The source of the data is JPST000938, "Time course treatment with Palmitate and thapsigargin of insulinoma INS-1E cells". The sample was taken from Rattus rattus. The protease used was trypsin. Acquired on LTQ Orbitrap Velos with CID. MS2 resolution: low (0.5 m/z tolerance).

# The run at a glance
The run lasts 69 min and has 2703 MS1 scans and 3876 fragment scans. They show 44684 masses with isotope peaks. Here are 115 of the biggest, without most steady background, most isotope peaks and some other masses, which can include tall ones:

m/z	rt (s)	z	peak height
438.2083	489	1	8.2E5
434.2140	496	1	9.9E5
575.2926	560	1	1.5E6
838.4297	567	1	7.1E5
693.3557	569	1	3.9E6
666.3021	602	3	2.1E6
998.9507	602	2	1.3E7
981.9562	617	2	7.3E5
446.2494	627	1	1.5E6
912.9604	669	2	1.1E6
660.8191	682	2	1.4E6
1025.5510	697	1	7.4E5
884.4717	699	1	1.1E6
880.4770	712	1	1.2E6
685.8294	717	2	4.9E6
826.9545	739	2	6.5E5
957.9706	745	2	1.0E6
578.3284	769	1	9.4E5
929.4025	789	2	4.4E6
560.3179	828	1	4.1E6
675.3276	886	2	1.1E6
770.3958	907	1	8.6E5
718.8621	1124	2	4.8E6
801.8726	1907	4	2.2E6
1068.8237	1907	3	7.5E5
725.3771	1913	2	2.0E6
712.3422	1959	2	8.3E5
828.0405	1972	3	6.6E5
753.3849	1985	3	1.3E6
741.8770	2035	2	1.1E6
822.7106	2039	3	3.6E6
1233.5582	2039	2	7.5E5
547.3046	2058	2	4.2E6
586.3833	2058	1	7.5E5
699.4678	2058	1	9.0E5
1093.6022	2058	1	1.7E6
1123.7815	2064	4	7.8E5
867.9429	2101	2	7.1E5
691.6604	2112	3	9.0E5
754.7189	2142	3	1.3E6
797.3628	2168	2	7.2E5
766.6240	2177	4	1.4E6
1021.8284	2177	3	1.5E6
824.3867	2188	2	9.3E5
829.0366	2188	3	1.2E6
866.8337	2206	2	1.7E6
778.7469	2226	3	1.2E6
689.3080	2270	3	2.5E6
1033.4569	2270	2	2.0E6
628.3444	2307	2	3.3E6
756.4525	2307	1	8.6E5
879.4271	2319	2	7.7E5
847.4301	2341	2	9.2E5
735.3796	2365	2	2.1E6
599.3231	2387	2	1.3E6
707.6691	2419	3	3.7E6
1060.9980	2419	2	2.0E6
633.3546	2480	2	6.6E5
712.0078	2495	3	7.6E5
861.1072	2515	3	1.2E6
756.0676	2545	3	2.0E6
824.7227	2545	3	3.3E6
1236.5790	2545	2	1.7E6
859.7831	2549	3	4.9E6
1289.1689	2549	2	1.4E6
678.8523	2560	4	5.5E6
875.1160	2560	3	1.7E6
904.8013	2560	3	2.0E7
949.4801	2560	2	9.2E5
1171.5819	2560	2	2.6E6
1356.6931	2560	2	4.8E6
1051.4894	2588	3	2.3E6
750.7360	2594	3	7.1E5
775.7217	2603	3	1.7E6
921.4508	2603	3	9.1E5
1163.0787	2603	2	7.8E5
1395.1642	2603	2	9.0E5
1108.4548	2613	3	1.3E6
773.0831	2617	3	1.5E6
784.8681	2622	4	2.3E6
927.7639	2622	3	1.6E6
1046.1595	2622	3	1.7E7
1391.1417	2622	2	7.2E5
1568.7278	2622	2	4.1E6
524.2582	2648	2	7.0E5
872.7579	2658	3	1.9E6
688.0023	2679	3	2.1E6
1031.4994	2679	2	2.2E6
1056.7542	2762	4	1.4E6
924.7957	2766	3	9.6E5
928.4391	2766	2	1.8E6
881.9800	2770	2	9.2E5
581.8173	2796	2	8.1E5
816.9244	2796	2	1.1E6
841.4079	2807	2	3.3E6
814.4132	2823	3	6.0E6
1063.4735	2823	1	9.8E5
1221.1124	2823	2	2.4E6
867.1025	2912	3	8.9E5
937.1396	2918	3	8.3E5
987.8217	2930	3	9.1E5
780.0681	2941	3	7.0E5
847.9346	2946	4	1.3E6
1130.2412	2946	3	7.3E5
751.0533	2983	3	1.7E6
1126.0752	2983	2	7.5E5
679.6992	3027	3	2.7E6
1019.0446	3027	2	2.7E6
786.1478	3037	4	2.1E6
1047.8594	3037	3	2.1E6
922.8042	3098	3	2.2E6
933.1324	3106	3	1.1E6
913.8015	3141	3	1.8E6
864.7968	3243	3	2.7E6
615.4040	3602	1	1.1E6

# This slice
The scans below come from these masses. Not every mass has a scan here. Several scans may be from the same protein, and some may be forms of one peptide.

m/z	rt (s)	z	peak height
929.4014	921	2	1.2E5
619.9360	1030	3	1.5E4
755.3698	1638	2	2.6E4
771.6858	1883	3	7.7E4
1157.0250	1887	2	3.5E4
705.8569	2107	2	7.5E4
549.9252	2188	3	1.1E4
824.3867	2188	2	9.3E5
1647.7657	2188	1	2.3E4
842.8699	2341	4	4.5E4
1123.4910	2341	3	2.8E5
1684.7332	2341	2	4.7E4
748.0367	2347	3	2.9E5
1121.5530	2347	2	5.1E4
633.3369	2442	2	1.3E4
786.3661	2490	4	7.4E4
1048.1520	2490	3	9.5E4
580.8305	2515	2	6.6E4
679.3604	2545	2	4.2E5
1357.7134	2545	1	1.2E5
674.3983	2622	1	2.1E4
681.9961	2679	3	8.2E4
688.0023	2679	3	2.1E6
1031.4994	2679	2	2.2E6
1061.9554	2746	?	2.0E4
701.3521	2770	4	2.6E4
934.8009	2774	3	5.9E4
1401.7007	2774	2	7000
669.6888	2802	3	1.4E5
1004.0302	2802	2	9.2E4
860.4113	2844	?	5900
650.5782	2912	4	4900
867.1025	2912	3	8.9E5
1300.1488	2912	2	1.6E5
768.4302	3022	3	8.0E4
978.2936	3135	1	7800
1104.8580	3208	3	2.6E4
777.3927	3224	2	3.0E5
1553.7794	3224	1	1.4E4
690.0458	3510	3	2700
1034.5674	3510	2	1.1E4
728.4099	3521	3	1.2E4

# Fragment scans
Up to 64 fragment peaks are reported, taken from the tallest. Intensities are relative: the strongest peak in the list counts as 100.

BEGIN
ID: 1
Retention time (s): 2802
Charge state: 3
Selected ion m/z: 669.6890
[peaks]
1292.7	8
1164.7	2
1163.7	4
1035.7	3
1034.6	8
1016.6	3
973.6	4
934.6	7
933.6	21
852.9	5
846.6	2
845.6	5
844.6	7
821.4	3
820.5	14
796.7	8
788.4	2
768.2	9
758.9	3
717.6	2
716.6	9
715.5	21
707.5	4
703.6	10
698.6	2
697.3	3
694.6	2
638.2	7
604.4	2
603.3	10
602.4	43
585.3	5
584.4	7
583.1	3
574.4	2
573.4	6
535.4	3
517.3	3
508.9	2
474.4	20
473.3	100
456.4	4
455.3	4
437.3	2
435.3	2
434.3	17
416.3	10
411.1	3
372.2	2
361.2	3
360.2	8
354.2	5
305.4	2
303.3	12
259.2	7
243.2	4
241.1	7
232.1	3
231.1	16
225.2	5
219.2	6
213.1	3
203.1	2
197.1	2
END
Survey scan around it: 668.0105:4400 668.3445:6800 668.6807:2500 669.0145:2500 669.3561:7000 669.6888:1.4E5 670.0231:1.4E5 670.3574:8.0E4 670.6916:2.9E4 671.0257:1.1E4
Call: [iTRAQ8plex]-ETN[Deamidated]GLLTEELEGLQR, probability 0.95
From: Mitotic arrest deficient 1 like 1 (Mad1l1, A0A8I6A596, Rattus norvegicus)
Labelled peaks: 303.3 -> y2; 416.3 -> y3; 434.3 -> b1; 435.3 -> b1+i; 455.3 -> y4-18; 473.3 -> y4; 474.4 -> y4+i; 508.9 -> b7-18(2+); 517.3 -> b2-18; 535.4 -> b2; 573.4 -> b8-18(2+); 584.4 -> y5-18; 602.4 -> y5; 603.3 -> y5+i; 703.6 -> b10(2+); 707.5 -> b4; 715.5 -> y6; 716.6 -> y6+i; 758.9 -> b11-18(2+); 768.2 -> b11(2+); 796.7 -> b12(2+); 820.5 -> b5; 821.4 -> b5+i; 844.6 -> y7; 845.6 -> y7+i; 933.6 -> b6; 934.6 -> b6+i; 973.6 -> y8; 1016.6 -> b7-18; 1034.6 -> b7; 1035.7 -> b7+i; 1163.7 -> b8; 1164.7 -> b8+i; 1292.7 -> b9

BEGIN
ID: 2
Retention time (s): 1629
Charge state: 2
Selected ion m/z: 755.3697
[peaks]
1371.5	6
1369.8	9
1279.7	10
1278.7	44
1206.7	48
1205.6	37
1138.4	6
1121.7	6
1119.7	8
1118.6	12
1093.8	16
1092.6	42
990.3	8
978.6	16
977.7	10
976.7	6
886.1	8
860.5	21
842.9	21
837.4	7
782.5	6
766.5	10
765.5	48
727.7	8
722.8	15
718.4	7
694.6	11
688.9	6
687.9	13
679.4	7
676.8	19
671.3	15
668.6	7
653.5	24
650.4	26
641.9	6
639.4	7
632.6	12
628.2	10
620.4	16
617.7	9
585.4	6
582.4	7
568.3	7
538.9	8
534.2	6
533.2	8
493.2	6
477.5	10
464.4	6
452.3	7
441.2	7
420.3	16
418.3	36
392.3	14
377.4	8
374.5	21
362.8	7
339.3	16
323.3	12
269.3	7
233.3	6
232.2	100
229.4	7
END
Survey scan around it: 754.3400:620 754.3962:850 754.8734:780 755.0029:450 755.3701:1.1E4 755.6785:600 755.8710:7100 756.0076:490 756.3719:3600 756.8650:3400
Call: [iTRAQ8plex]-SEEDLVDADGR, probability 0.99
From: Myelin regulatory factor (Myrf, A0A8I6AIU7, Rattus norvegicus)
Labelled peaks: 232.2 -> y2; 392.3 -> b1; 418.3 -> y4; 533.2 -> y5; 650.4 -> b3; 765.5 -> b4; 766.5 -> b4+i; 860.5 -> y8; 977.7 -> b6; 1092.6 -> b7; 1118.6 -> y10; 1119.7 -> y10+i; 1278.7 -> b9; 1279.7 -> b9+i

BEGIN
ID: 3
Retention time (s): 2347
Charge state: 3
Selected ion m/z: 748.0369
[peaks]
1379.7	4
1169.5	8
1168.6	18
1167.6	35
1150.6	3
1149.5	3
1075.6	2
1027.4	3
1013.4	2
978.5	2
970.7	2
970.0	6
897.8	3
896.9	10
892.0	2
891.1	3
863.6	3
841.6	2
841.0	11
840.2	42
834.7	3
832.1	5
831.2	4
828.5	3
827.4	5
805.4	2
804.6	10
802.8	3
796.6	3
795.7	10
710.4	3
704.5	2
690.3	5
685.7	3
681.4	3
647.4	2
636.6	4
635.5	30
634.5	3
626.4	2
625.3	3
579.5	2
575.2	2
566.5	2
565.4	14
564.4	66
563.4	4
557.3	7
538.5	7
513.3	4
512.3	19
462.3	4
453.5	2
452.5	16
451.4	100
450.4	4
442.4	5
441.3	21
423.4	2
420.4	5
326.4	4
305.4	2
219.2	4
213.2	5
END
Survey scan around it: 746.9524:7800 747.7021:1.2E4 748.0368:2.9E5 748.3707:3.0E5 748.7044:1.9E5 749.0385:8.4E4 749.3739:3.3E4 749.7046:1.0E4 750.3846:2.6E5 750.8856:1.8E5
Call: [Acetyl]-M[Oxidation]NGTLDHPDQPDLDAIK[iTRAQ8plex], probability 0.99
From: CUGBP Elav-like family member 1 (Celf1, Q4QQT3, Rattus norvegicus)
Labelled peaks: 451.4 -> y1; 452.5 -> y1+i; 462.3 -> b4; 538.5 -> y7(2+); 557.3 -> b5-18; 564.4 -> y2; 565.4 -> y2+i; 635.5 -> y3; 636.6 -> y3+i; 795.7 -> b14-18(2+) or b14-17(2+); 804.6 -> b14(2+); 827.4 -> b7; 828.5 -> b7+i; 834.7 -> y12(2+); 840.2 -> b15(2+); 863.6 -> y5; 891.1 -> y13(2+); 970.0 -> y15(2+); 1075.6 -> y7; 1149.5 -> b10-18; 1167.6 -> b10; 1168.6 -> b10+i; 1379.7 -> b12

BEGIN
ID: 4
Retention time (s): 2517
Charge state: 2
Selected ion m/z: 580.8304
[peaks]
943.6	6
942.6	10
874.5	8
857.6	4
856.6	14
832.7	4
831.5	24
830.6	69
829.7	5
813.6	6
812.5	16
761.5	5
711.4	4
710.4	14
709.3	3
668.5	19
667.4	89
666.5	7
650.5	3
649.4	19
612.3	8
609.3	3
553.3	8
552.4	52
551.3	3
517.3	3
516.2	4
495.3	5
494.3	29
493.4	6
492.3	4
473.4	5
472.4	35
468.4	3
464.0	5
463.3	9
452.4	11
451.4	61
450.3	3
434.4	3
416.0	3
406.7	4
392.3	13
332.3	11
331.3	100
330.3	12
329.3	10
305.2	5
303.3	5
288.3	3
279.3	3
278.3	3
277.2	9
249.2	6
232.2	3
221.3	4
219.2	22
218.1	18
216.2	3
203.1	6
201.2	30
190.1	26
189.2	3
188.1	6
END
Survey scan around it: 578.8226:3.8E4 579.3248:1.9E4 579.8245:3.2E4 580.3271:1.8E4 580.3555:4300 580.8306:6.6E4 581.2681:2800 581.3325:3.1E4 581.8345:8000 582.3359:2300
Call: none found

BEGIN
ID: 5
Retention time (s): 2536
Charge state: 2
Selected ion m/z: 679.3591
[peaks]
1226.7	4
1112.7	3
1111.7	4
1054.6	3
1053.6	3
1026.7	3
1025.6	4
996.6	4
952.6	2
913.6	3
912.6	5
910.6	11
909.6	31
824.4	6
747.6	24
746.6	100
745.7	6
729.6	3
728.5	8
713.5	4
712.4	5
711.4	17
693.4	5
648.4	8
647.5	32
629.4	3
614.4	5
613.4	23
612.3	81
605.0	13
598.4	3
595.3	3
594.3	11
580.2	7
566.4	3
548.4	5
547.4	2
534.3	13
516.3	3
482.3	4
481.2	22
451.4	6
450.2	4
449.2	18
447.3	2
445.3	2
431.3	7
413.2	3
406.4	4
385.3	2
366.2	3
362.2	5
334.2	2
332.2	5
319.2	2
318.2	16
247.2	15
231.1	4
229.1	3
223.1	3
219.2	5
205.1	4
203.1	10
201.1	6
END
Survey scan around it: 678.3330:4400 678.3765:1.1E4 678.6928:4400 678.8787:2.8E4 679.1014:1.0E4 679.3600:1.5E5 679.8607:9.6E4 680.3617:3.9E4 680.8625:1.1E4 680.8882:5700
Call: [iTRAQ8plex]-TQIVYSDDL, probability 0.99
From: Negative elongation factor E (Nelfe, A0A8J8XR86, Rattus norvegicus)
Labelled peaks: 229.1 -> y2-18; 247.2 -> y2; 362.2 -> y3; 406.4 -> b1; 431.3 -> y4-18; 449.2 -> y4; 450.2 -> y4+i; 516.3 -> b2-18; 534.3 -> b2; 594.3 -> y5-18; 595.3 -> y5-18+i; 612.3 -> y5; 613.4 -> y5+i; 629.4 -> b3-18; 647.5 -> b3; 648.4 -> b3+i; 693.4 -> y6-18; 711.4 -> y6; 712.4 -> y6+i; 728.5 -> b4-18; 746.6 -> b4; 747.6 -> b4+i; 824.4 -> y7; 909.6 -> b5; 910.6 -> b5+i; 952.6 -> y8; 996.6 -> b6; 1111.7 -> b7; 1112.7 -> b7+i; 1226.7 -> b8

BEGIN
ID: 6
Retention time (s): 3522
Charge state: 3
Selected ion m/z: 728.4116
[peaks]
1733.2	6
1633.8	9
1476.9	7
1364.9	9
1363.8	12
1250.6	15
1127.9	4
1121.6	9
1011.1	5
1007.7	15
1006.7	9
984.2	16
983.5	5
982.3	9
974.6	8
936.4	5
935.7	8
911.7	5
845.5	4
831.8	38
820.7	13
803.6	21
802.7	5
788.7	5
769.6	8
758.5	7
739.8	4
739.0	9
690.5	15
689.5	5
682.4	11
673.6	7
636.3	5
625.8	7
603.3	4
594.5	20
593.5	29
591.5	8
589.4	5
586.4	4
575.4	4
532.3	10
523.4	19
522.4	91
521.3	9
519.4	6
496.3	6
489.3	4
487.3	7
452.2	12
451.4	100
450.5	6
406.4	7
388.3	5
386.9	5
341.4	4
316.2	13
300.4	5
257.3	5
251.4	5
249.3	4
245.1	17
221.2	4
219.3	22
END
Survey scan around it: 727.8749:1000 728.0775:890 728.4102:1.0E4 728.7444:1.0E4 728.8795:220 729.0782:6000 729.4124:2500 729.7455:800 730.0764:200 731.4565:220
Call: [iTRAQ8plex]-TIAECLADELINAAK[iTRAQ8plex], probability 0.99
From: Small ribosomal subunit protein uS7 (Rps5, F7FP79, Rattus norvegicus)
Labelled peaks: 406.4 -> b1; 451.4 -> y1; 452.2 -> y1+i; 519.4 -> b2; 522.4 -> y2; 523.4 -> y2+i; 532.3 -> y7(2+); 575.4 -> y3-18; 589.4 -> y8(2+); 593.5 -> y3; 625.8 -> b9(2+); 682.4 -> b10(2+); 689.5 -> y4-18; 690.5 -> y4-17; 739.0 -> b11(2+); 788.7 -> y12-18(2+); 802.7 -> y5-18; 803.6 -> y5-17; 820.7 -> y5; 831.8 -> b13(2+); 935.7 -> b6; 1006.7 -> b7; 1121.6 -> b8; 1250.6 -> b9; 1363.8 -> b10; 1364.9 -> b10+i; 1476.9 -> b11

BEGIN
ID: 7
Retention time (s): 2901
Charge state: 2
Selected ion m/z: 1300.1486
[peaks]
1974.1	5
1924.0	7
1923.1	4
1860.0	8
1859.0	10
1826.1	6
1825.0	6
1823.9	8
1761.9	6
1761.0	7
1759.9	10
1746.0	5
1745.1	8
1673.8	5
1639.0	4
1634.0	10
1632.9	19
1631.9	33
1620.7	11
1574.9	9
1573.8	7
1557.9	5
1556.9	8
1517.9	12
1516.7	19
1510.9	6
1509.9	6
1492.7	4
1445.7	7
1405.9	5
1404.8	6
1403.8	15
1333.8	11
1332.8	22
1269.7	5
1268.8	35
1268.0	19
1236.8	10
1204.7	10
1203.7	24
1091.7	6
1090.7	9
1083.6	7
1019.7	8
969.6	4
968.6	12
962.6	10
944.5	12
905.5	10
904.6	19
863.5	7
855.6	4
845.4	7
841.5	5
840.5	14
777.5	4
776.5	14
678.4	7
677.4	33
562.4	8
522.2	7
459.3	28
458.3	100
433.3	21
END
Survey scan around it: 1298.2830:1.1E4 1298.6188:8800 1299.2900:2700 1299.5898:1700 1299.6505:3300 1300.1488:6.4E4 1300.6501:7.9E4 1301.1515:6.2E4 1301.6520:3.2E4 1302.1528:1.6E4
Call: [iTRAQ8plex]-QEDVSVQLEALDIM[Oxidation]ADM[Oxidation]LSR, probability 0.99
From: Cullin-associated NEDD8-dissociated protein 1 (Cand1, P97536, Rattus norvegicus)
Labelled peaks: 433.3 -> b1; 522.2 -> y4; 562.4 -> b2; 677.4 -> b3; 678.4 -> b3+i; 776.5 -> b4; 777.5 -> b4+i; 845.4 -> b5-18; 855.6 -> y7; 863.5 -> b5; 944.5 -> b6-18; 962.6 -> b6; 968.6 -> y8; 969.6 -> y8+i; 1019.7 -> y18(2+); 1083.6 -> y9; 1090.7 -> b7; 1091.7 -> b7+i; 1203.7 -> b8; 1204.7 -> b8+i; 1332.8 -> b9; 1333.8 -> b9+i; 1403.8 -> b10; 1404.8 -> b10+i; 1492.7 -> y13-17; 1509.9 -> y13; 1510.9 -> y13+i; 1516.7 -> b11; 1517.9 -> b11+i; 1631.9 -> b12; 1632.9 -> b12+i; 1745.1 -> b13; 1746.0 -> b13+i; 1823.9 -> y16; 1825.0 -> y16+i; 1923.1 -> y17

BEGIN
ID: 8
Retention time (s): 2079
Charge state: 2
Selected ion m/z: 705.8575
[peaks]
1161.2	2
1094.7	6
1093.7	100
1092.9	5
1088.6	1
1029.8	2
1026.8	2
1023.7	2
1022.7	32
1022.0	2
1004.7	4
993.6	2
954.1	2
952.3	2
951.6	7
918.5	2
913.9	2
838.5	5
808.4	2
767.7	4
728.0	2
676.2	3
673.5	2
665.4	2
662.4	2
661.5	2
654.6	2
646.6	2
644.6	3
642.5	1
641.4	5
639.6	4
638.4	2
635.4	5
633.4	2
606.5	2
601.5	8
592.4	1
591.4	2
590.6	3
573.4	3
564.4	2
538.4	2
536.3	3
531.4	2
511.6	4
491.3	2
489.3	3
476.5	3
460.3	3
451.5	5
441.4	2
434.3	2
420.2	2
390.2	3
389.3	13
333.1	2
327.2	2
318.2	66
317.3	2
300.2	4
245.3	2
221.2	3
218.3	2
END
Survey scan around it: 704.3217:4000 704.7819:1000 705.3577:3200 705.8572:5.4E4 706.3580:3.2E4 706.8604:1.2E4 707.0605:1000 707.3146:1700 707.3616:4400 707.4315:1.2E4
Call: [iTRAQ8plex]-SM[Oxidation]VEALAAPSD, probability 0.99
From: Antigen peptide transporter 1 (Tap1, P36370, Rattus norvegicus)
Labelled peaks: 221.2 -> y2; 300.2 -> y3-18; 318.2 -> y3; 389.3 -> y4; 390.2 -> y4+i; 460.3 -> y5; 573.4 -> y6; 838.5 -> b5; 951.6 -> b6; 1004.7 -> b7-18; 1022.7 -> b7; 1023.7 -> b7+i; 1093.7 -> b8; 1094.7 -> b8+i

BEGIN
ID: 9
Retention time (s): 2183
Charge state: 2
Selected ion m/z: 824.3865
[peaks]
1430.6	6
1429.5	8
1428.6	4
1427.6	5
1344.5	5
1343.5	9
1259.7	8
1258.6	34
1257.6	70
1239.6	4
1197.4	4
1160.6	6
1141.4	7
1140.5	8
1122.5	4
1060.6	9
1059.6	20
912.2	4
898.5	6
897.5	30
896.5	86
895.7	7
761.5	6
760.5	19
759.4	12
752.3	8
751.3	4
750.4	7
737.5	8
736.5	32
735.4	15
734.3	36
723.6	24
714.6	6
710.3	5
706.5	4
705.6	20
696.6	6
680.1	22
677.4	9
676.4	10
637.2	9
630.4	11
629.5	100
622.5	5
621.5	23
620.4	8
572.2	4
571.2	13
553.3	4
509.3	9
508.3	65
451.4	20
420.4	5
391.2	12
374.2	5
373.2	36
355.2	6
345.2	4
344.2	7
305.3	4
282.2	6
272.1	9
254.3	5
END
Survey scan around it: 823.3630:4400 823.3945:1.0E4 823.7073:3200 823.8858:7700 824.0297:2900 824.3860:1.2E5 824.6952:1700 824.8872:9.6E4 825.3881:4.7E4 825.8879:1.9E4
Call: [Acetyl]-C[Carbamidomethyl]STPTYC[Carbamidomethyl]DLGK[iTRAQ8plex], probability 0.99
From: Non-selective voltage-gated ion channel VDAC3 (Vdac3, Q9R1Z0, Rattus norvegicus)
Labelled peaks: 272.1 -> b2-18; 373.2 -> b3-18; 391.2 -> b3; 451.4 -> y1; 508.3 -> y2; 509.3 -> y2+i; 571.2 -> b5-18; 572.2 -> b5-18+i; 620.4 -> y8-18(2+); 621.5 -> y3; 622.5 -> y3+i; 629.5 -> y8(2+); 680.1 -> y9(2+); 723.6 -> y10(2+); 734.3 -> b6-18; 735.4 -> b6-18+i; 736.5 -> y4; 737.5 -> y4+i; 752.3 -> b6; 896.5 -> y5; 897.5 -> y5+i; 1059.6 -> y6; 1060.6 -> y6+i; 1122.5 -> b9-18; 1140.5 -> b9; 1160.6 -> y7; 1197.4 -> b10; 1239.6 -> y8-18; 1257.6 -> y8; 1258.6 -> y8+i

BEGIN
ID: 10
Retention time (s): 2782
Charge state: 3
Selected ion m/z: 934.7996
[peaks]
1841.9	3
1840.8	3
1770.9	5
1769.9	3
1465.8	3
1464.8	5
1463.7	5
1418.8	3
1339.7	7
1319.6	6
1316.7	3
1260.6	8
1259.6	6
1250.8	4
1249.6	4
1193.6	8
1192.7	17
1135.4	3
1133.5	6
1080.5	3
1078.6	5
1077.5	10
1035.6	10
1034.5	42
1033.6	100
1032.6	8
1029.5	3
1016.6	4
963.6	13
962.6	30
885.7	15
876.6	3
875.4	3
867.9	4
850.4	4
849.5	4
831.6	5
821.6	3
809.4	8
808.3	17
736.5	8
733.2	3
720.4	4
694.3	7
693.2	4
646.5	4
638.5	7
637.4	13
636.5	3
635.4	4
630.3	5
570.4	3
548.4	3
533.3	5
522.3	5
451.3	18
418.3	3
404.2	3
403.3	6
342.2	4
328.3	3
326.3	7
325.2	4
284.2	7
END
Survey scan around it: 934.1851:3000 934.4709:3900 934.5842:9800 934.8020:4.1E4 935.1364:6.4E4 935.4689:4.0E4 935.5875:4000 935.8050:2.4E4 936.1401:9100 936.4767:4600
Call: [iTRAQ8plex]-ENTAEALPEGFFDDPEVDAK[iTRAQ8plex], probability 0.99
From: Zinc finger protein 830 (Znf830, Q3MHS2, Rattus norvegicus)
Labelled peaks: 451.3 -> y1; 522.3 -> y2; 548.4 -> b2; 637.4 -> y3; 720.4 -> b4; 736.5 -> y4; 849.5 -> b5; 876.6 -> y13-18(2+); 885.7 -> y13(2+); 962.6 -> y6; 963.6 -> y6+i; 1016.6 -> b7-17; 1033.6 -> b7; 1034.5 -> b7+i; 1077.5 -> y7 or y17(2+); 1192.7 -> y8; 1193.6 -> y8+i; 1259.6 -> b9; 1316.7 -> b10; 1339.7 -> y9; 1463.7 -> b11; 1464.8 -> b11+i; 1769.9 -> y13; 1840.8 -> b14; 1841.9 -> b14+i

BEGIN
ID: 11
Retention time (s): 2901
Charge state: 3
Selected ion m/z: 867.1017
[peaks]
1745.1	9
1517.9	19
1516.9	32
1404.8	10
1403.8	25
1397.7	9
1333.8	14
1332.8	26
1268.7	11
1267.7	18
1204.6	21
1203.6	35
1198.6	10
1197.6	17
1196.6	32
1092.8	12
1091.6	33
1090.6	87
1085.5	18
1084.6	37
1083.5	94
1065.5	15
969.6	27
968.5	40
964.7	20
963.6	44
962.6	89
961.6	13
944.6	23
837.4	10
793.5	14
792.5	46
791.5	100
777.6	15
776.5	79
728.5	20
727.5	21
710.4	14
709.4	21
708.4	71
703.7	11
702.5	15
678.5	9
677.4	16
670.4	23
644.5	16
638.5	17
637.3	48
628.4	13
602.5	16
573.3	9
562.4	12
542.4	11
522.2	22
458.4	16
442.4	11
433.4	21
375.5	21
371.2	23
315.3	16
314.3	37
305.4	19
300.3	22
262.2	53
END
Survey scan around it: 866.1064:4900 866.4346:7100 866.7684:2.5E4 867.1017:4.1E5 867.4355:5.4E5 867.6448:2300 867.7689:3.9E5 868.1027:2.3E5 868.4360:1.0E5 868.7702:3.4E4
The same neutral mass as scan 7, at another charge and at about the same time. The peaks in common include scan 7's b8, b9, b10, b11, b13, y4, y8 and y9.
Call: [iTRAQ8plex]-QEDVSVQLEALDIM[Oxidation]ADM[Oxidation]LSR, probability 0.99
From: Cullin-associated NEDD8-dissociated protein 1 (Cand1, P97536, Rattus norvegicus)
Labelled peaks: 262.2 -> y2; 433.4 -> b1; 522.2 -> y4; 542.4 -> y9(2+); 562.4 -> b2; 602.5 -> b8(2+); 637.3 -> y5; 677.4 -> b3; 702.5 -> b10(2+); 708.4 -> y6; 709.4 -> y6+i; 776.5 -> b4; 777.6 -> b4+i; 837.4 -> y7-18; 944.6 -> b6-18; 962.6 -> b6; 963.6 -> b6+i; 968.5 -> y8; 969.6 -> y8+i; 1065.5 -> y9-18; 1083.5 -> y9; 1084.6 -> y9+i; 1090.6 -> b7; 1091.6 -> b7+i; 1196.6 -> y10; 1197.6 -> y10+i; 1203.6 -> b8; 1204.6 -> b8+i; 1267.7 -> y11; 1268.7 -> y11+i; 1332.8 -> b9; 1333.8 -> b9+i; 1403.8 -> b10; 1404.8 -> b10+i; 1516.9 -> b11; 1517.9 -> b11+i; 1745.1 -> b13

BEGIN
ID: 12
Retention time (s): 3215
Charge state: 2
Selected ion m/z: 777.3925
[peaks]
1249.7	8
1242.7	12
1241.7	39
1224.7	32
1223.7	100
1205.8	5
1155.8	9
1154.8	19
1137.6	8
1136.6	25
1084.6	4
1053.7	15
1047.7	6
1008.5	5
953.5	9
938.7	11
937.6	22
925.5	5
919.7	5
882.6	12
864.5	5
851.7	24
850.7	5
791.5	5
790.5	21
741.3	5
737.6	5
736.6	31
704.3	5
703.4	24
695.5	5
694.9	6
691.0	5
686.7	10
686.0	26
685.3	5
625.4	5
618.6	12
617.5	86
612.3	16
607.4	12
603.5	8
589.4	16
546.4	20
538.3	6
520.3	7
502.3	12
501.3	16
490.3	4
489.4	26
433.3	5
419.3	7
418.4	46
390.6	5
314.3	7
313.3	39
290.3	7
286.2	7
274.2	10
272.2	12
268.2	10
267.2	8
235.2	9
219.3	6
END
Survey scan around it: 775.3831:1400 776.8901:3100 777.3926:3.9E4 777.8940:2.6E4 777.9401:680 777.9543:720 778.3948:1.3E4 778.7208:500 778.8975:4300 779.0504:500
Call: [iTRAQ8plex]-LAGAFSSDTSFF, probability 0.99
From: Rab3 GTPase-activating protein catalytic subunit (Fragments) (Rab3gap1, P69735, Rattus norvegicus)
Labelled peaks: 313.3 -> y2; 418.4 -> b1; 419.3 -> b1+i; 489.4 -> b2; 490.3 -> b2+i; 501.3 -> y4; 546.4 -> b3; 617.5 -> b4; 618.6 -> b4+i; 703.4 -> y6; 704.3 -> y6+i; 736.6 -> a5; 790.5 -> y7; 791.5 -> y7+i; 851.7 -> b6; 937.6 -> y8; 1008.5 -> y9; 1053.7 -> b8; 1136.6 -> y11; 1137.6 -> y11+i; 1154.8 -> b9; 1155.8 -> b9+i; 1223.7 -> b10-18; 1224.7 -> b10-18+i; 1241.7 -> b10; 1242.7 -> b10+i

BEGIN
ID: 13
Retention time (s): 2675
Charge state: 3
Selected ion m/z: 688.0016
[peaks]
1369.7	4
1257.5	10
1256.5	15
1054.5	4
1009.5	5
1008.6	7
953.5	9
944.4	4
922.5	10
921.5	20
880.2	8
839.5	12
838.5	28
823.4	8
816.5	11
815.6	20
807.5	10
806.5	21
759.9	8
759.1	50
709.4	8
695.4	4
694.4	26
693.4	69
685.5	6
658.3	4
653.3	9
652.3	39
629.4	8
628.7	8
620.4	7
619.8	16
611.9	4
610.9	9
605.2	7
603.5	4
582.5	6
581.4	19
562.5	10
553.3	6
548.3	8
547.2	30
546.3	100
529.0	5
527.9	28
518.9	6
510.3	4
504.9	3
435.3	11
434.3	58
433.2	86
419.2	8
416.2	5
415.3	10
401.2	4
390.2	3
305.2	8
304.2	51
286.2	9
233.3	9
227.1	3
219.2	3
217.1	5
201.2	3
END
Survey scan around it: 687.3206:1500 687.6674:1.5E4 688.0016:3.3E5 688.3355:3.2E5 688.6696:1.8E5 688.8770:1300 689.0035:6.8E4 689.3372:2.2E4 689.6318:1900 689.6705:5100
Call: [iTRAQ8plex]-EFAGEDTSDLFLEER, probability 0.99
From: Exportin-1 (Xpo1, Q80U96, Rattus norvegicus)
Labelled peaks: 217.1 -> y3(2+); 286.2 -> y2-18; 304.2 -> y2; 415.3 -> y3-18; 433.2 -> y3; 504.9 -> y8(2+); 518.9 -> b7-18(2+); 527.9 -> b7(2+); 546.3 -> y4; 547.2 -> y4+i; 553.3 -> a2; 562.5 -> b8-18(2+); 581.4 -> b2; 582.5 -> b2+i; 619.8 -> b9-18(2+); 628.7 -> b9(2+); 652.3 -> b3; 653.3 -> b3+i; 685.5 -> b10(2+); 693.4 -> y5; 694.4 -> y5+i; 709.4 -> b4; 759.1 -> b11(2+); 806.5 -> y6; 807.5 -> y6+i; 815.6 -> b12(2+); 838.5 -> b5; 839.5 -> b5+i; 880.2 -> b13(2+); 921.5 -> y7; 922.5 -> y7+i; 944.4 -> b14(2+); 953.5 -> b6; 1008.6 -> y8; 1009.5 -> y8+i; 1054.5 -> b7; 1256.5 -> b9; 1257.5 -> b9+i; 1369.7 -> b10

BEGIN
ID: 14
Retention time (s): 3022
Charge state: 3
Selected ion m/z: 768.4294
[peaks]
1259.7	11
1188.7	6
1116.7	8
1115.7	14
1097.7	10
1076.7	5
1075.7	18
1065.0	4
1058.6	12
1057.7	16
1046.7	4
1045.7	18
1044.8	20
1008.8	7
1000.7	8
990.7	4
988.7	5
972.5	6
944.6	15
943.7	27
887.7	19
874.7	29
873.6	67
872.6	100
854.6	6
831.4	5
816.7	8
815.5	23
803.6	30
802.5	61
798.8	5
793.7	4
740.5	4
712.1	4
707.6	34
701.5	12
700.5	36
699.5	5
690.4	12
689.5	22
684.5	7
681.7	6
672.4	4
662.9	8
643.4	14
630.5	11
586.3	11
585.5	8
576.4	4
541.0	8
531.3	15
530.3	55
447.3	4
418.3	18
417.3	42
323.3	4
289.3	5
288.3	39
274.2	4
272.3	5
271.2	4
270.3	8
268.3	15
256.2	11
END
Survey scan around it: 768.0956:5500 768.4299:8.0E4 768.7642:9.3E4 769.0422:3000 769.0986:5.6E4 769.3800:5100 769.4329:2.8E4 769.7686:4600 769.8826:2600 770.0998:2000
Call: [iTRAQ8plex]-AAELIAN[Deamidated]SLATAGDGLIELR, probability 0.80
From: Prohibitin 1 (Phb1, P67779, Rattus norvegicus), if the peptide is right
Labelled peaks: 270.3 -> y2-18; 288.3 -> y2; 417.3 -> y3; 447.3 -> b2; 530.3 -> y4; 531.3 -> y4+i; 576.4 -> b3; 630.5 -> b10(2+); 643.4 -> y5; 689.5 -> b4; 690.4 -> b4+i; 700.5 -> y6; 701.5 -> y6+i; 707.6 -> b12-18(2+); 802.5 -> b5 or b14(2+); 815.5 -> y7; 854.6 -> y8-18; 872.6 -> y8; 887.7 -> b16(2+); 943.7 -> y9; 944.6 -> y9+i; 988.7 -> b7; 1008.8 -> b18(2+); 1044.8 -> y10; 1057.7 -> b8-18; 1058.6 -> b8-18+i; 1075.7 -> b8; 1076.7 -> b8+i; 1097.7 -> y11-18; 1115.7 -> y11; 1116.7 -> y11+i; 1188.7 -> b9; 1259.7 -> b10

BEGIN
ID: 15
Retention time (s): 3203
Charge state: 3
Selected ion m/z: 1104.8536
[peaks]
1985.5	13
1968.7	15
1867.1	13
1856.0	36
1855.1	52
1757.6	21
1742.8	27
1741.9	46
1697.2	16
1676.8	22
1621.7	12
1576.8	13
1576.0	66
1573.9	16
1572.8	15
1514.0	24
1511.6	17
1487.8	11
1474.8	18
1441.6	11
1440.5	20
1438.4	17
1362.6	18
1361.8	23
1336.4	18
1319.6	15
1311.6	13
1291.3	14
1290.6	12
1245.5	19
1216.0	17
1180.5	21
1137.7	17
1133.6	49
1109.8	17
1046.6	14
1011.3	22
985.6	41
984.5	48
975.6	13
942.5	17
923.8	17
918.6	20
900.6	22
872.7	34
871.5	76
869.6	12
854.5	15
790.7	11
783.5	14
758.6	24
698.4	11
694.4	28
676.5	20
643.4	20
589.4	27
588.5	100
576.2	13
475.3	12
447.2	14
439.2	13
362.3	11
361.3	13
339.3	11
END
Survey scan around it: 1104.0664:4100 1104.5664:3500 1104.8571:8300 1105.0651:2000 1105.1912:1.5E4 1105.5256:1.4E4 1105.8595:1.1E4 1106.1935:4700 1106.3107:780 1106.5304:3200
Call: [iTRAQ8plex]-GLLPSC[Carbamidomethyl]PSEDFSFIEDTEILDSAM[Oxidation]YR, probability 0.90
From: Tankyrase 1 binding protein 1 (Tnks1bp1, D3ZF26, Rattus norvegicus)
Labelled peaks: 475.3 -> b2; 588.5 -> b3; 589.4 -> b3+i; 643.4 -> y5; 854.5 -> y7-17; 871.5 -> y7; 984.5 -> y8; 1133.6 -> y19-18(2+); 1311.6 -> y11-18; 1741.9 -> b13; 1742.8 -> b13+i; 1855.1 -> b14; 1856.0 -> b14+i

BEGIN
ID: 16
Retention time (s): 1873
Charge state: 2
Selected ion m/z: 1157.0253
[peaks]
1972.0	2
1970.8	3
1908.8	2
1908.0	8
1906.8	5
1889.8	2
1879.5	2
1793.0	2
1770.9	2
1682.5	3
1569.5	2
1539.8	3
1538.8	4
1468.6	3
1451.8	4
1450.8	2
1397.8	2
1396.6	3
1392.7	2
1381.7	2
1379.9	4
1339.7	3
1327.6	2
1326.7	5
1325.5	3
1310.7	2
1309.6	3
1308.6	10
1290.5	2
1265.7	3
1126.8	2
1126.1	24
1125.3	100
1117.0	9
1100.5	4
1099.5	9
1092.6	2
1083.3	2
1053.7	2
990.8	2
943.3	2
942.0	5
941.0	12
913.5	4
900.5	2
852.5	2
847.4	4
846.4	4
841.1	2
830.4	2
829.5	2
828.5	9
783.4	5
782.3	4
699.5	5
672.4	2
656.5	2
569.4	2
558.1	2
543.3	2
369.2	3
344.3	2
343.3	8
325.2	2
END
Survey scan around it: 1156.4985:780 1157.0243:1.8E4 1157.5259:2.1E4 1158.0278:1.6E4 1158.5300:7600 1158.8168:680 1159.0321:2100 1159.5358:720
Call: [Acetyl]-M[Oxidation]QDAENVAAPEAAEERAEPAR, probability 0.99
From: Eukaryotic translation initiation factor 3 subunit B (Eif3b, Q4G061, Rattus norvegicus)
Labelled peaks: 325.2 -> y3-18; 343.3 -> y3; 543.3 -> y5; 699.5 -> y6; 828.5 -> y7; 846.4 -> b7; 900.5 -> b8-17; 941.0 -> y18(2+); 1099.5 -> y10; 1100.5 -> y10+i; 1308.6 -> y12-17; 1309.6 -> y12-17+i; 1325.5 -> y12; 1339.7 -> b13-17; 1396.6 -> y13; 1397.8 -> y13+i; 1450.8 -> y14-17; 1468.6 -> b14-17; 1770.9 -> b16; 1970.8 -> b18

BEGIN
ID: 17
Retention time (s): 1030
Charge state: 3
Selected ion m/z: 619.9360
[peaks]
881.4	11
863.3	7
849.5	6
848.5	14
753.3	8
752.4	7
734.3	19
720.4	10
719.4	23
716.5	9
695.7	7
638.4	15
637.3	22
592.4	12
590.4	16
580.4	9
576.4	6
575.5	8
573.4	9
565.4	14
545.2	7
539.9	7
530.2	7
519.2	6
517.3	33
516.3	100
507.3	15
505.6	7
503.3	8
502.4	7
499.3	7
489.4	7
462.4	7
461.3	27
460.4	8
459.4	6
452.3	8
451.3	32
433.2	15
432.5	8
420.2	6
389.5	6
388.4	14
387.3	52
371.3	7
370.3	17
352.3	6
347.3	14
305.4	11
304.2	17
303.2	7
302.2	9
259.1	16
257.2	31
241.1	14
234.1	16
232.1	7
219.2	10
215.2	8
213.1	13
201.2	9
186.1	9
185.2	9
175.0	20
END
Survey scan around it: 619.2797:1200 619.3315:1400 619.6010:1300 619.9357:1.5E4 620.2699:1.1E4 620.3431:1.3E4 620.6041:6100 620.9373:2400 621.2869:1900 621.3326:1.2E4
Call: [iTRAQ8plex]-GVEEEEEDGEM[Oxidation]RE, probability 0.99
From: Small nuclear ribonucleoprotein F (Snrpf, A6IFZ1, Rattus norvegicus)
Labelled peaks: 304.2 -> y2; 451.3 -> y3; 452.3 -> y3+i; 461.3 -> b2; 462.4 -> b2+i; 489.4 -> b6(2+); 580.4 -> y4; 590.4 -> b3; 637.3 -> y5; 719.4 -> b4; 720.4 -> b4+i; 734.3 -> y6-18; 752.4 -> y6; 848.5 -> b5; 849.5 -> b5+i; 881.4 -> y7

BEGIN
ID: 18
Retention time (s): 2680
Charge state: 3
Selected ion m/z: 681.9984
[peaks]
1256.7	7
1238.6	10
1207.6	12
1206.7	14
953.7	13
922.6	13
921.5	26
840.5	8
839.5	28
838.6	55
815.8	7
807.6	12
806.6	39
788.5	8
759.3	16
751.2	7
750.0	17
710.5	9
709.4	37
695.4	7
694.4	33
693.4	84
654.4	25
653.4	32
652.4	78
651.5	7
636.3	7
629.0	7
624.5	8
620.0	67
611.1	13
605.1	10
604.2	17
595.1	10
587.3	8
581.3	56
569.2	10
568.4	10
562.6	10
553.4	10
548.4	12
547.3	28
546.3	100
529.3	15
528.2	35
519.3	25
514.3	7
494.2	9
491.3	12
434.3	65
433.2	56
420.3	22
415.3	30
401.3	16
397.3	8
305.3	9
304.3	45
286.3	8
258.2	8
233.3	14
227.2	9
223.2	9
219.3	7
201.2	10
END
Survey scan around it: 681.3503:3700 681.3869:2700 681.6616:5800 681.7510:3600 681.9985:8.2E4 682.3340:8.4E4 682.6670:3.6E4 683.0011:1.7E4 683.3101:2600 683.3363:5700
Call: [iTRAQ8plex]-EFAGEDT[Dehydrated]SDLFLEER, probability 0.45; else [iTRAQ8plex]-EFAGEDTS[Dehydrated]DLFLEER, probability 0.35; else [iTRAQ8plex]-EFAGED[Dehydrated]TSDLFLEER, probability 0.05
The fragments leave the site open.
From: Exportin-1 (Xpo1, Q80U96, Rattus norvegicus)
Labelled peaks under the best match: 286.3 -> y2-18; 304.3 -> y2; 415.3 -> y3-18; 433.2 -> y3; 434.3 -> b1; 546.3 -> y4 or y9(2+); 553.4 -> a2 or b8-18(2+); 562.6 -> b8(2+); 581.3 -> b2; 604.2 -> y10(2+); 611.1 -> b9-18(2+); 620.0 -> b9(2+); 624.5 -> a3; 652.4 -> b3; 653.4 -> b3+i; 693.4 -> y5; 694.4 -> y5+i; 709.4 -> b4; 710.5 -> b4+i; 750.0 -> b11(2+); 788.5 -> y6-18; 806.6 -> y6 or b12(2+); 838.6 -> b5; 839.5 -> b5+i; 921.5 -> y7; 922.6 -> y7+i; 953.7 -> b6; 1206.7 -> y10; 1207.6 -> y10+i; 1238.6 -> b9

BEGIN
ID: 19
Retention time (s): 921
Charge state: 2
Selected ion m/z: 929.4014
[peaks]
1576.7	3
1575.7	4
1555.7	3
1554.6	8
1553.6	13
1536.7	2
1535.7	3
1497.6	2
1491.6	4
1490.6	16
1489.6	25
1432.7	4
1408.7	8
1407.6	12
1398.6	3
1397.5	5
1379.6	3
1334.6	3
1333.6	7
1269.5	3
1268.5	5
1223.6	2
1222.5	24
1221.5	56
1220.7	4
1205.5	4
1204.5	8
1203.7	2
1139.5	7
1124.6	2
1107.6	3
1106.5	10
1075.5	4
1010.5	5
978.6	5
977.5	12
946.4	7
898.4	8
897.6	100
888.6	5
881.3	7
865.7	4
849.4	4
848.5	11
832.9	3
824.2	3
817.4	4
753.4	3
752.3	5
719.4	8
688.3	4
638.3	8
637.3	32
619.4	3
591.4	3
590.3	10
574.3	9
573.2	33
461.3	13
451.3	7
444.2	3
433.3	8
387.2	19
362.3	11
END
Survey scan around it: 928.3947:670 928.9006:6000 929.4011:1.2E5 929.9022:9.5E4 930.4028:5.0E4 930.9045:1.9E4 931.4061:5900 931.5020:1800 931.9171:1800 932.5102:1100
Same neutral mass as scan 17, in a different charge state, but 2 min earlier. Recurring here: that scan's b2, b3, b4, b5, y3, y5, y6 and y7.
Call: [iTRAQ8plex]-GVEEEEEDGEM[Oxidation]RE, probability 0.99
From: Small nuclear ribonucleoprotein F (Snrpf, A6IFZ1, Rattus norvegicus)
Labelled peaks: 362.3 -> b1; 433.3 -> a2; 451.3 -> y3; 461.3 -> b2; 590.3 -> b3; 591.4 -> b3+i; 619.4 -> y5-18; 637.3 -> y5; 638.3 -> y5+i; 719.4 -> b4; 752.3 -> y6; 848.5 -> b5; 849.4 -> b5+i; 881.3 -> y7; 977.5 -> b6; 978.6 -> b6+i; 1010.5 -> y8; 1106.5 -> b7; 1107.6 -> b7+i; 1139.5 -> y9; 1203.7 -> b8-18; 1221.5 -> b8; 1222.5 -> b8+i; 1268.5 -> y10; 1269.5 -> y10+i; 1397.5 -> y11; 1398.6 -> y11+i; 1407.6 -> b10; 1408.7 -> b10+i

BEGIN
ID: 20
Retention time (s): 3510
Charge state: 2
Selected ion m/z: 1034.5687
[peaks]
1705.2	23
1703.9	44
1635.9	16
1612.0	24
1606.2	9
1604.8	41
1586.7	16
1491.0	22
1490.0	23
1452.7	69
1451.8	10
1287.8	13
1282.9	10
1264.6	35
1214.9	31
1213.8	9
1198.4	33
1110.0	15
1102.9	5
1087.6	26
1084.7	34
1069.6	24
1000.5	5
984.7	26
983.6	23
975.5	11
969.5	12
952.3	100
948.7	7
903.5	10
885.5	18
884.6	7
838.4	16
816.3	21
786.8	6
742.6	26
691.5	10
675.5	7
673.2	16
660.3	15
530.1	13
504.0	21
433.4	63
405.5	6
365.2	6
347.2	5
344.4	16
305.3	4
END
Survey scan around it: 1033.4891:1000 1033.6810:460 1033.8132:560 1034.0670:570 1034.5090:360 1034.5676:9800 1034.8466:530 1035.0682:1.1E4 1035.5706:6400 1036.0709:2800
Call: [iTRAQ8plex]-QALGPLVTELYDVQAF, probability 0.99
From: Uridine 5'-monophosphate synthase (Umps, A0ABK0M2N2, Rattus norvegicus)
Labelled peaks: 347.2 -> y3-18; 365.2 -> y3; 405.5 -> a1; 433.4 -> b1; 742.6 -> y6; 838.4 -> y7-17; 884.6 -> b6; 983.6 -> b7; 984.7 -> y8; 1084.7 -> b8; 1213.8 -> b9; 1451.8 -> y13; 1490.0 -> b11; 1491.0 -> b11+i; 1586.7 -> b12-18; 1604.8 -> b12; 1635.9 -> y15; 1703.9 -> b13

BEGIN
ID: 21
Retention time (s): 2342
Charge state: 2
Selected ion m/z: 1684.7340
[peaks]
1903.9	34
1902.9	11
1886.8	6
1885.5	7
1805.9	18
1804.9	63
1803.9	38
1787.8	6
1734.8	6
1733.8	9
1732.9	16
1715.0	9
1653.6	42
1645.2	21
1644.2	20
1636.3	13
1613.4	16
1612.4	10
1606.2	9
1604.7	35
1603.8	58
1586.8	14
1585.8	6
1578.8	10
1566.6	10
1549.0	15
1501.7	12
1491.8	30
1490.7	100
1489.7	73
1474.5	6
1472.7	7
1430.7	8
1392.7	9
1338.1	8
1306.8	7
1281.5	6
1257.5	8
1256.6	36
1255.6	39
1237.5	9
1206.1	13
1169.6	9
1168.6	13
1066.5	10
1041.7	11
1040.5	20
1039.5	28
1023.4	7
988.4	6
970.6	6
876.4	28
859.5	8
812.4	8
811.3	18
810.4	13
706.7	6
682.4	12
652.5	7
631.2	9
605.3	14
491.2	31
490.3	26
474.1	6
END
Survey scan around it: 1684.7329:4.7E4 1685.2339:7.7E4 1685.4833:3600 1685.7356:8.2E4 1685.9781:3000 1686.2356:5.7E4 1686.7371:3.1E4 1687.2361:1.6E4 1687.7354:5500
Call: [Acetyl]-M[Oxidation]ESEQM[Oxidation]LEGQTQVAENPHSEYGLTDSVER, probability 0.99
From: Protein dpy-30 homolog (Dpy30, Q8K3E7, Rattus norvegicus)
Labelled peaks: 490.3 -> y4; 605.3 -> y5; 810.4 -> b6; 859.5 -> y8-17; 876.4 -> y8; 1039.5 -> y9; 1040.5 -> y9+i; 1066.5 -> y19(2+); 1168.6 -> y10; 1169.6 -> y10+i; 1237.5 -> b10; 1255.6 -> y11; 1256.6 -> y11+i; 1392.7 -> y12; 1472.7 -> y13-17; 1489.7 -> y13; 1585.8 -> y14-18; 1586.8 -> y14-17; 1603.8 -> y14; 1604.7 -> y14+i; 1732.9 -> y15; 1733.8 -> y15+i; 1803.9 -> y16; 1902.9 -> y17

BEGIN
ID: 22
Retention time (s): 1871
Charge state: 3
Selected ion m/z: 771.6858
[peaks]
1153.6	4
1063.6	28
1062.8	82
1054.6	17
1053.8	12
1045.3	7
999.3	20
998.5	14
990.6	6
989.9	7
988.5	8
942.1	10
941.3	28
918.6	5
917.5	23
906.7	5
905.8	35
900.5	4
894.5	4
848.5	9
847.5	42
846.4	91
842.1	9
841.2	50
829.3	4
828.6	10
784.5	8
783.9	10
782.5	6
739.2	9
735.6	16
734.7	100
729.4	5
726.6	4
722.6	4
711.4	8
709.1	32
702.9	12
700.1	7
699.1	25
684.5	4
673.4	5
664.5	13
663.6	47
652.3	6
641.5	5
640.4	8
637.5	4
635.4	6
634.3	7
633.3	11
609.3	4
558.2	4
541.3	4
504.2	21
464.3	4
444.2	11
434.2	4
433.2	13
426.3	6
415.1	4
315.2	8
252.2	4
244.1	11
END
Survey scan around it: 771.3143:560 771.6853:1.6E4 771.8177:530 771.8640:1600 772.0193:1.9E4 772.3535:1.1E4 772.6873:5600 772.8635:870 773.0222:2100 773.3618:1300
Same neutral mass as scan 16, in a different charge state and at about the same time. Shared peaks include scan 16's b7, y7 and y18(2+).
Call: [Acetyl]-M[Oxidation]QDAENVAAPEAAEERAEPAR, probability 0.99
From: Eukaryotic translation initiation factor 3 subunit B (Eif3b, Q4G061, Rattus norvegicus)
Labelled peaks: 433.2 -> b3; 434.2 -> b3+i; 504.2 -> b4; 541.3 -> y10-18(2+); 633.3 -> b5; 663.6 -> y12(2+); 699.1 -> y13(2+); 709.1 -> y20(3+); 734.7 -> y14(2+); 783.9 -> y15(2+); 828.6 -> y7; 829.3 -> b7-17; 841.2 -> y16(2+); 846.4 -> b7; 847.5 -> b7+i; 900.5 -> b8-17; 905.8 -> y17(2+); 917.5 -> b8; 918.6 -> b8+i; 941.3 -> y18(2+); 988.5 -> b9; 998.5 -> y19(2+); 1053.8 -> y20-18(2+); 1062.8 -> y20(2+)

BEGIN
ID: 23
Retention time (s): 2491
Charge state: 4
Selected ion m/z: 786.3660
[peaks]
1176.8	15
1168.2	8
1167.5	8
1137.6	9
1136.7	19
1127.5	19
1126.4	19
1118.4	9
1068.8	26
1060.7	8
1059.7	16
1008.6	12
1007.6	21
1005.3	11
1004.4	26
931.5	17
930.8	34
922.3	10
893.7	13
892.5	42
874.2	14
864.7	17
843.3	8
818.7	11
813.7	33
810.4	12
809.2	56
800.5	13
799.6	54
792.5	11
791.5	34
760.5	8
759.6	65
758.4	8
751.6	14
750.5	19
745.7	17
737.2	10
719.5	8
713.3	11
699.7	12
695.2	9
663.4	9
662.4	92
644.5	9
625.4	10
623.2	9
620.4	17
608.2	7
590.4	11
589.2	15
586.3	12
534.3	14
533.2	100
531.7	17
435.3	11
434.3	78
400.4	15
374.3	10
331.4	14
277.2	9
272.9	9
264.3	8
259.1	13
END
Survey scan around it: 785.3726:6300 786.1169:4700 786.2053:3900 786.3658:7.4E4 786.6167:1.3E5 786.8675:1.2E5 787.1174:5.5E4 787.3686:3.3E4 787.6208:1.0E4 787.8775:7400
Call: [iTRAQ8plex]-EVEETDEM[Oxidation]DQVELVDFDPNQERR, probability 0.99
From: DnaJ homolog subfamily A member 1 (Dnaja1, P63036, Rattus norvegicus)
Labelled peaks: 331.4 -> y2; 400.4 -> y6(2+); 434.3 -> b1; 435.3 -> b1+i; 533.2 -> b2; 534.3 -> b2+i; 644.5 -> b3-18; 662.4 -> b3; 663.4 -> b3+i; 695.2 -> y11(2+); 759.6 -> y12(2+); 791.5 -> b4; 792.5 -> b4+i; 799.6 -> y6; 800.5 -> y6+i; 809.2 -> y13(2+); 813.7 -> b11(2+); 892.5 -> b5; 893.7 -> b5+i; 930.8 -> y15(2+); 1004.4 -> y16(2+); 1007.6 -> b6; 1008.6 -> b6+i; 1068.8 -> y17(2+); 1126.4 -> y18(2+); 1136.7 -> b7; 1137.6 -> b7+i; 1167.5 -> y19-18(2+); 1176.8 -> y19(2+) or y9

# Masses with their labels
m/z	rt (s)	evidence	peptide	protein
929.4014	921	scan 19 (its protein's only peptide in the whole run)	[iTRAQ8plex]-GVEEEEEDGEM[Oxidation]RE	Snrpf (rests on one peptide)
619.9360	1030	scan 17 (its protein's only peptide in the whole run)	[iTRAQ8plex]-GVEEEEEDGEM[Oxidation]RE	Snrpf (rests on one peptide)
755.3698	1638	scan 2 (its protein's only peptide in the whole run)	[iTRAQ8plex]-SEEDLVDADGR	Myrf (rests on one peptide)
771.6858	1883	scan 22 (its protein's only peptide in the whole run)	[Acetyl]-M[Oxidation]QDAENVAAPEAAEERAEPAR	Eif3b (rests on one peptide)
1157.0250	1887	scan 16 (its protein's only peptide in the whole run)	[Acetyl]-M[Oxidation]QDAENVAAPEAAEERAEPAR	Eif3b (rests on one peptide)
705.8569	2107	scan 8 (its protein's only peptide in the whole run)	[iTRAQ8plex]-SM[Oxidation]VEALAAPSD	Tap1 (rests on one peptide)
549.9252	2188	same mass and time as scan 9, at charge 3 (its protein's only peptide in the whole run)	[Acetyl]-C[Carbamidomethyl]STPTYC[Carbamidomethyl]DLGK[iTRAQ8plex]	Vdac3 (rests on one peptide)
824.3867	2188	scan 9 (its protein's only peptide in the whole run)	[Acetyl]-C[Carbamidomethyl]STPTYC[Carbamidomethyl]DLGK[iTRAQ8plex]	Vdac3 (rests on one peptide)
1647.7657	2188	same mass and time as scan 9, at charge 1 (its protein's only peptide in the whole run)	[Acetyl]-C[Carbamidomethyl]STPTYC[Carbamidomethyl]DLGK[iTRAQ8plex]	Vdac3 (rests on one peptide)
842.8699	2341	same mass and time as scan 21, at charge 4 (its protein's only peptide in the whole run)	[Acetyl]-M[Oxidation]ESEQM[Oxidation]LEGQTQVAENPHSEYGLTDSVER	Dpy30 (rests on one peptide)
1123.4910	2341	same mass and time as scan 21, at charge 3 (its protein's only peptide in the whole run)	[Acetyl]-M[Oxidation]ESEQM[Oxidation]LEGQTQVAENPHSEYGLTDSVER	Dpy30 (rests on one peptide)
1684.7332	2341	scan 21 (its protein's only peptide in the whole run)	[Acetyl]-M[Oxidation]ESEQM[Oxidation]LEGQTQVAENPHSEYGLTDSVER	Dpy30 (rests on one peptide)
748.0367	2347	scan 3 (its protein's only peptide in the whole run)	[Acetyl]-M[Oxidation]NGTLDHPDQPDLDAIK[iTRAQ8plex]	Celf1 (rests on one peptide)
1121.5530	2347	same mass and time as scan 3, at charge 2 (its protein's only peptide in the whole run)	[Acetyl]-M[Oxidation]NGTLDHPDQPDLDAIK[iTRAQ8plex]	Celf1 (rests on one peptide)
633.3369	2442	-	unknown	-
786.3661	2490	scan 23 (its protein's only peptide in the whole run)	[iTRAQ8plex]-EVEETDEM[Oxidation]DQVELVDFDPNQERR	Dnaja1 (rests on one peptide)
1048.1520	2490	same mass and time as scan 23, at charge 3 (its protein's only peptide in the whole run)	[iTRAQ8plex]-EVEETDEM[Oxidation]DQVELVDFDPNQERR	Dnaja1 (rests on one peptide)
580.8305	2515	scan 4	unknown	-
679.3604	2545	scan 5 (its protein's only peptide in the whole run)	[iTRAQ8plex]-TQIVYSDDL	Nelfe (rests on one peptide)
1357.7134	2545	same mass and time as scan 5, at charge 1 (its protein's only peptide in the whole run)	[iTRAQ8plex]-TQIVYSDDL	Nelfe (rests on one peptide)
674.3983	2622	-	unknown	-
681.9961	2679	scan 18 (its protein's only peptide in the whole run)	[iTRAQ8plex]-EFAGEDT[Dehydrated]SDLFLEER (site uncertain)	Xpo1 (rests on one peptide)
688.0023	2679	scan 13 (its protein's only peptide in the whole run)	[iTRAQ8plex]-EFAGEDTSDLFLEER	Xpo1 (rests on one peptide)
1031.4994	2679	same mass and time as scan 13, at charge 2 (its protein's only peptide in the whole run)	[iTRAQ8plex]-EFAGEDTSDLFLEER	Xpo1 (rests on one peptide)
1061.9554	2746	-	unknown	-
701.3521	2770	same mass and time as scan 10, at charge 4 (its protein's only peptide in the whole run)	[iTRAQ8plex]-ENTAEALPEGFFDDPEVDAK[iTRAQ8plex]	Znf830 (rests on one peptide)
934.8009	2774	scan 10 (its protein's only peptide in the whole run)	[iTRAQ8plex]-ENTAEALPEGFFDDPEVDAK[iTRAQ8plex]	Znf830 (rests on one peptide)
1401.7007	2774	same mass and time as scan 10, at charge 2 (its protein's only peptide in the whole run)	[iTRAQ8plex]-ENTAEALPEGFFDDPEVDAK[iTRAQ8plex]	Znf830 (rests on one peptide)
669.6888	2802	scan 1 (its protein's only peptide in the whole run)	[iTRAQ8plex]-ETN[Deamidated]GLLTEELEGLQR	Mad1l1 (rests on one peptide)
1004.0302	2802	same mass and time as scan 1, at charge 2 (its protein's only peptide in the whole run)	[iTRAQ8plex]-ETN[Deamidated]GLLTEELEGLQR	Mad1l1 (rests on one peptide)
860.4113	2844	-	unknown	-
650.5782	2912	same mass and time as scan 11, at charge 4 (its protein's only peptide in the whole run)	[iTRAQ8plex]-QEDVSVQLEALDIM[Oxidation]ADM[Oxidation]LSR	Cand1 (rests on one peptide)
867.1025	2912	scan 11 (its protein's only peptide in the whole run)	[iTRAQ8plex]-QEDVSVQLEALDIM[Oxidation]ADM[Oxidation]LSR	Cand1 (rests on one peptide)
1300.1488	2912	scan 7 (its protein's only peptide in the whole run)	[iTRAQ8plex]-QEDVSVQLEALDIM[Oxidation]ADM[Oxidation]LSR	Cand1 (rests on one peptide)
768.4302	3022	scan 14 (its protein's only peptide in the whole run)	[iTRAQ8plex]-AAELIAN[Deamidated]SLATAGDGLIELR (uncertain)	Phb1, if the peptide is right (rests on one peptide)
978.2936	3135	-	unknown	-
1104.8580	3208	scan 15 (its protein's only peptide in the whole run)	[iTRAQ8plex]-GLLPSC[Carbamidomethyl]PSEDFSFIEDTEILDSAM[Oxidation]YR	Tnks1bp1 (rests on one peptide)
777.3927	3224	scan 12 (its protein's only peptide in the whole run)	[iTRAQ8plex]-LAGAFSSDTSFF	Rab3gap1 (rests on one peptide)
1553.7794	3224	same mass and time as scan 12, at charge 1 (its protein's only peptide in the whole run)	[iTRAQ8plex]-LAGAFSSDTSFF	Rab3gap1 (rests on one peptide)
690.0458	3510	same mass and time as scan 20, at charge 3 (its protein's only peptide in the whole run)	[iTRAQ8plex]-QALGPLVTELYDVQAF	Umps (rests on one peptide)
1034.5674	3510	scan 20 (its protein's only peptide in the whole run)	[iTRAQ8plex]-QALGPLVTELYDVQAF	Umps (rests on one peptide)
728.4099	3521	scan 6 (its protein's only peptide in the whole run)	[iTRAQ8plex]-TIAECLADELINAAK[iTRAQ8plex]	Rps5 (rests on one peptide)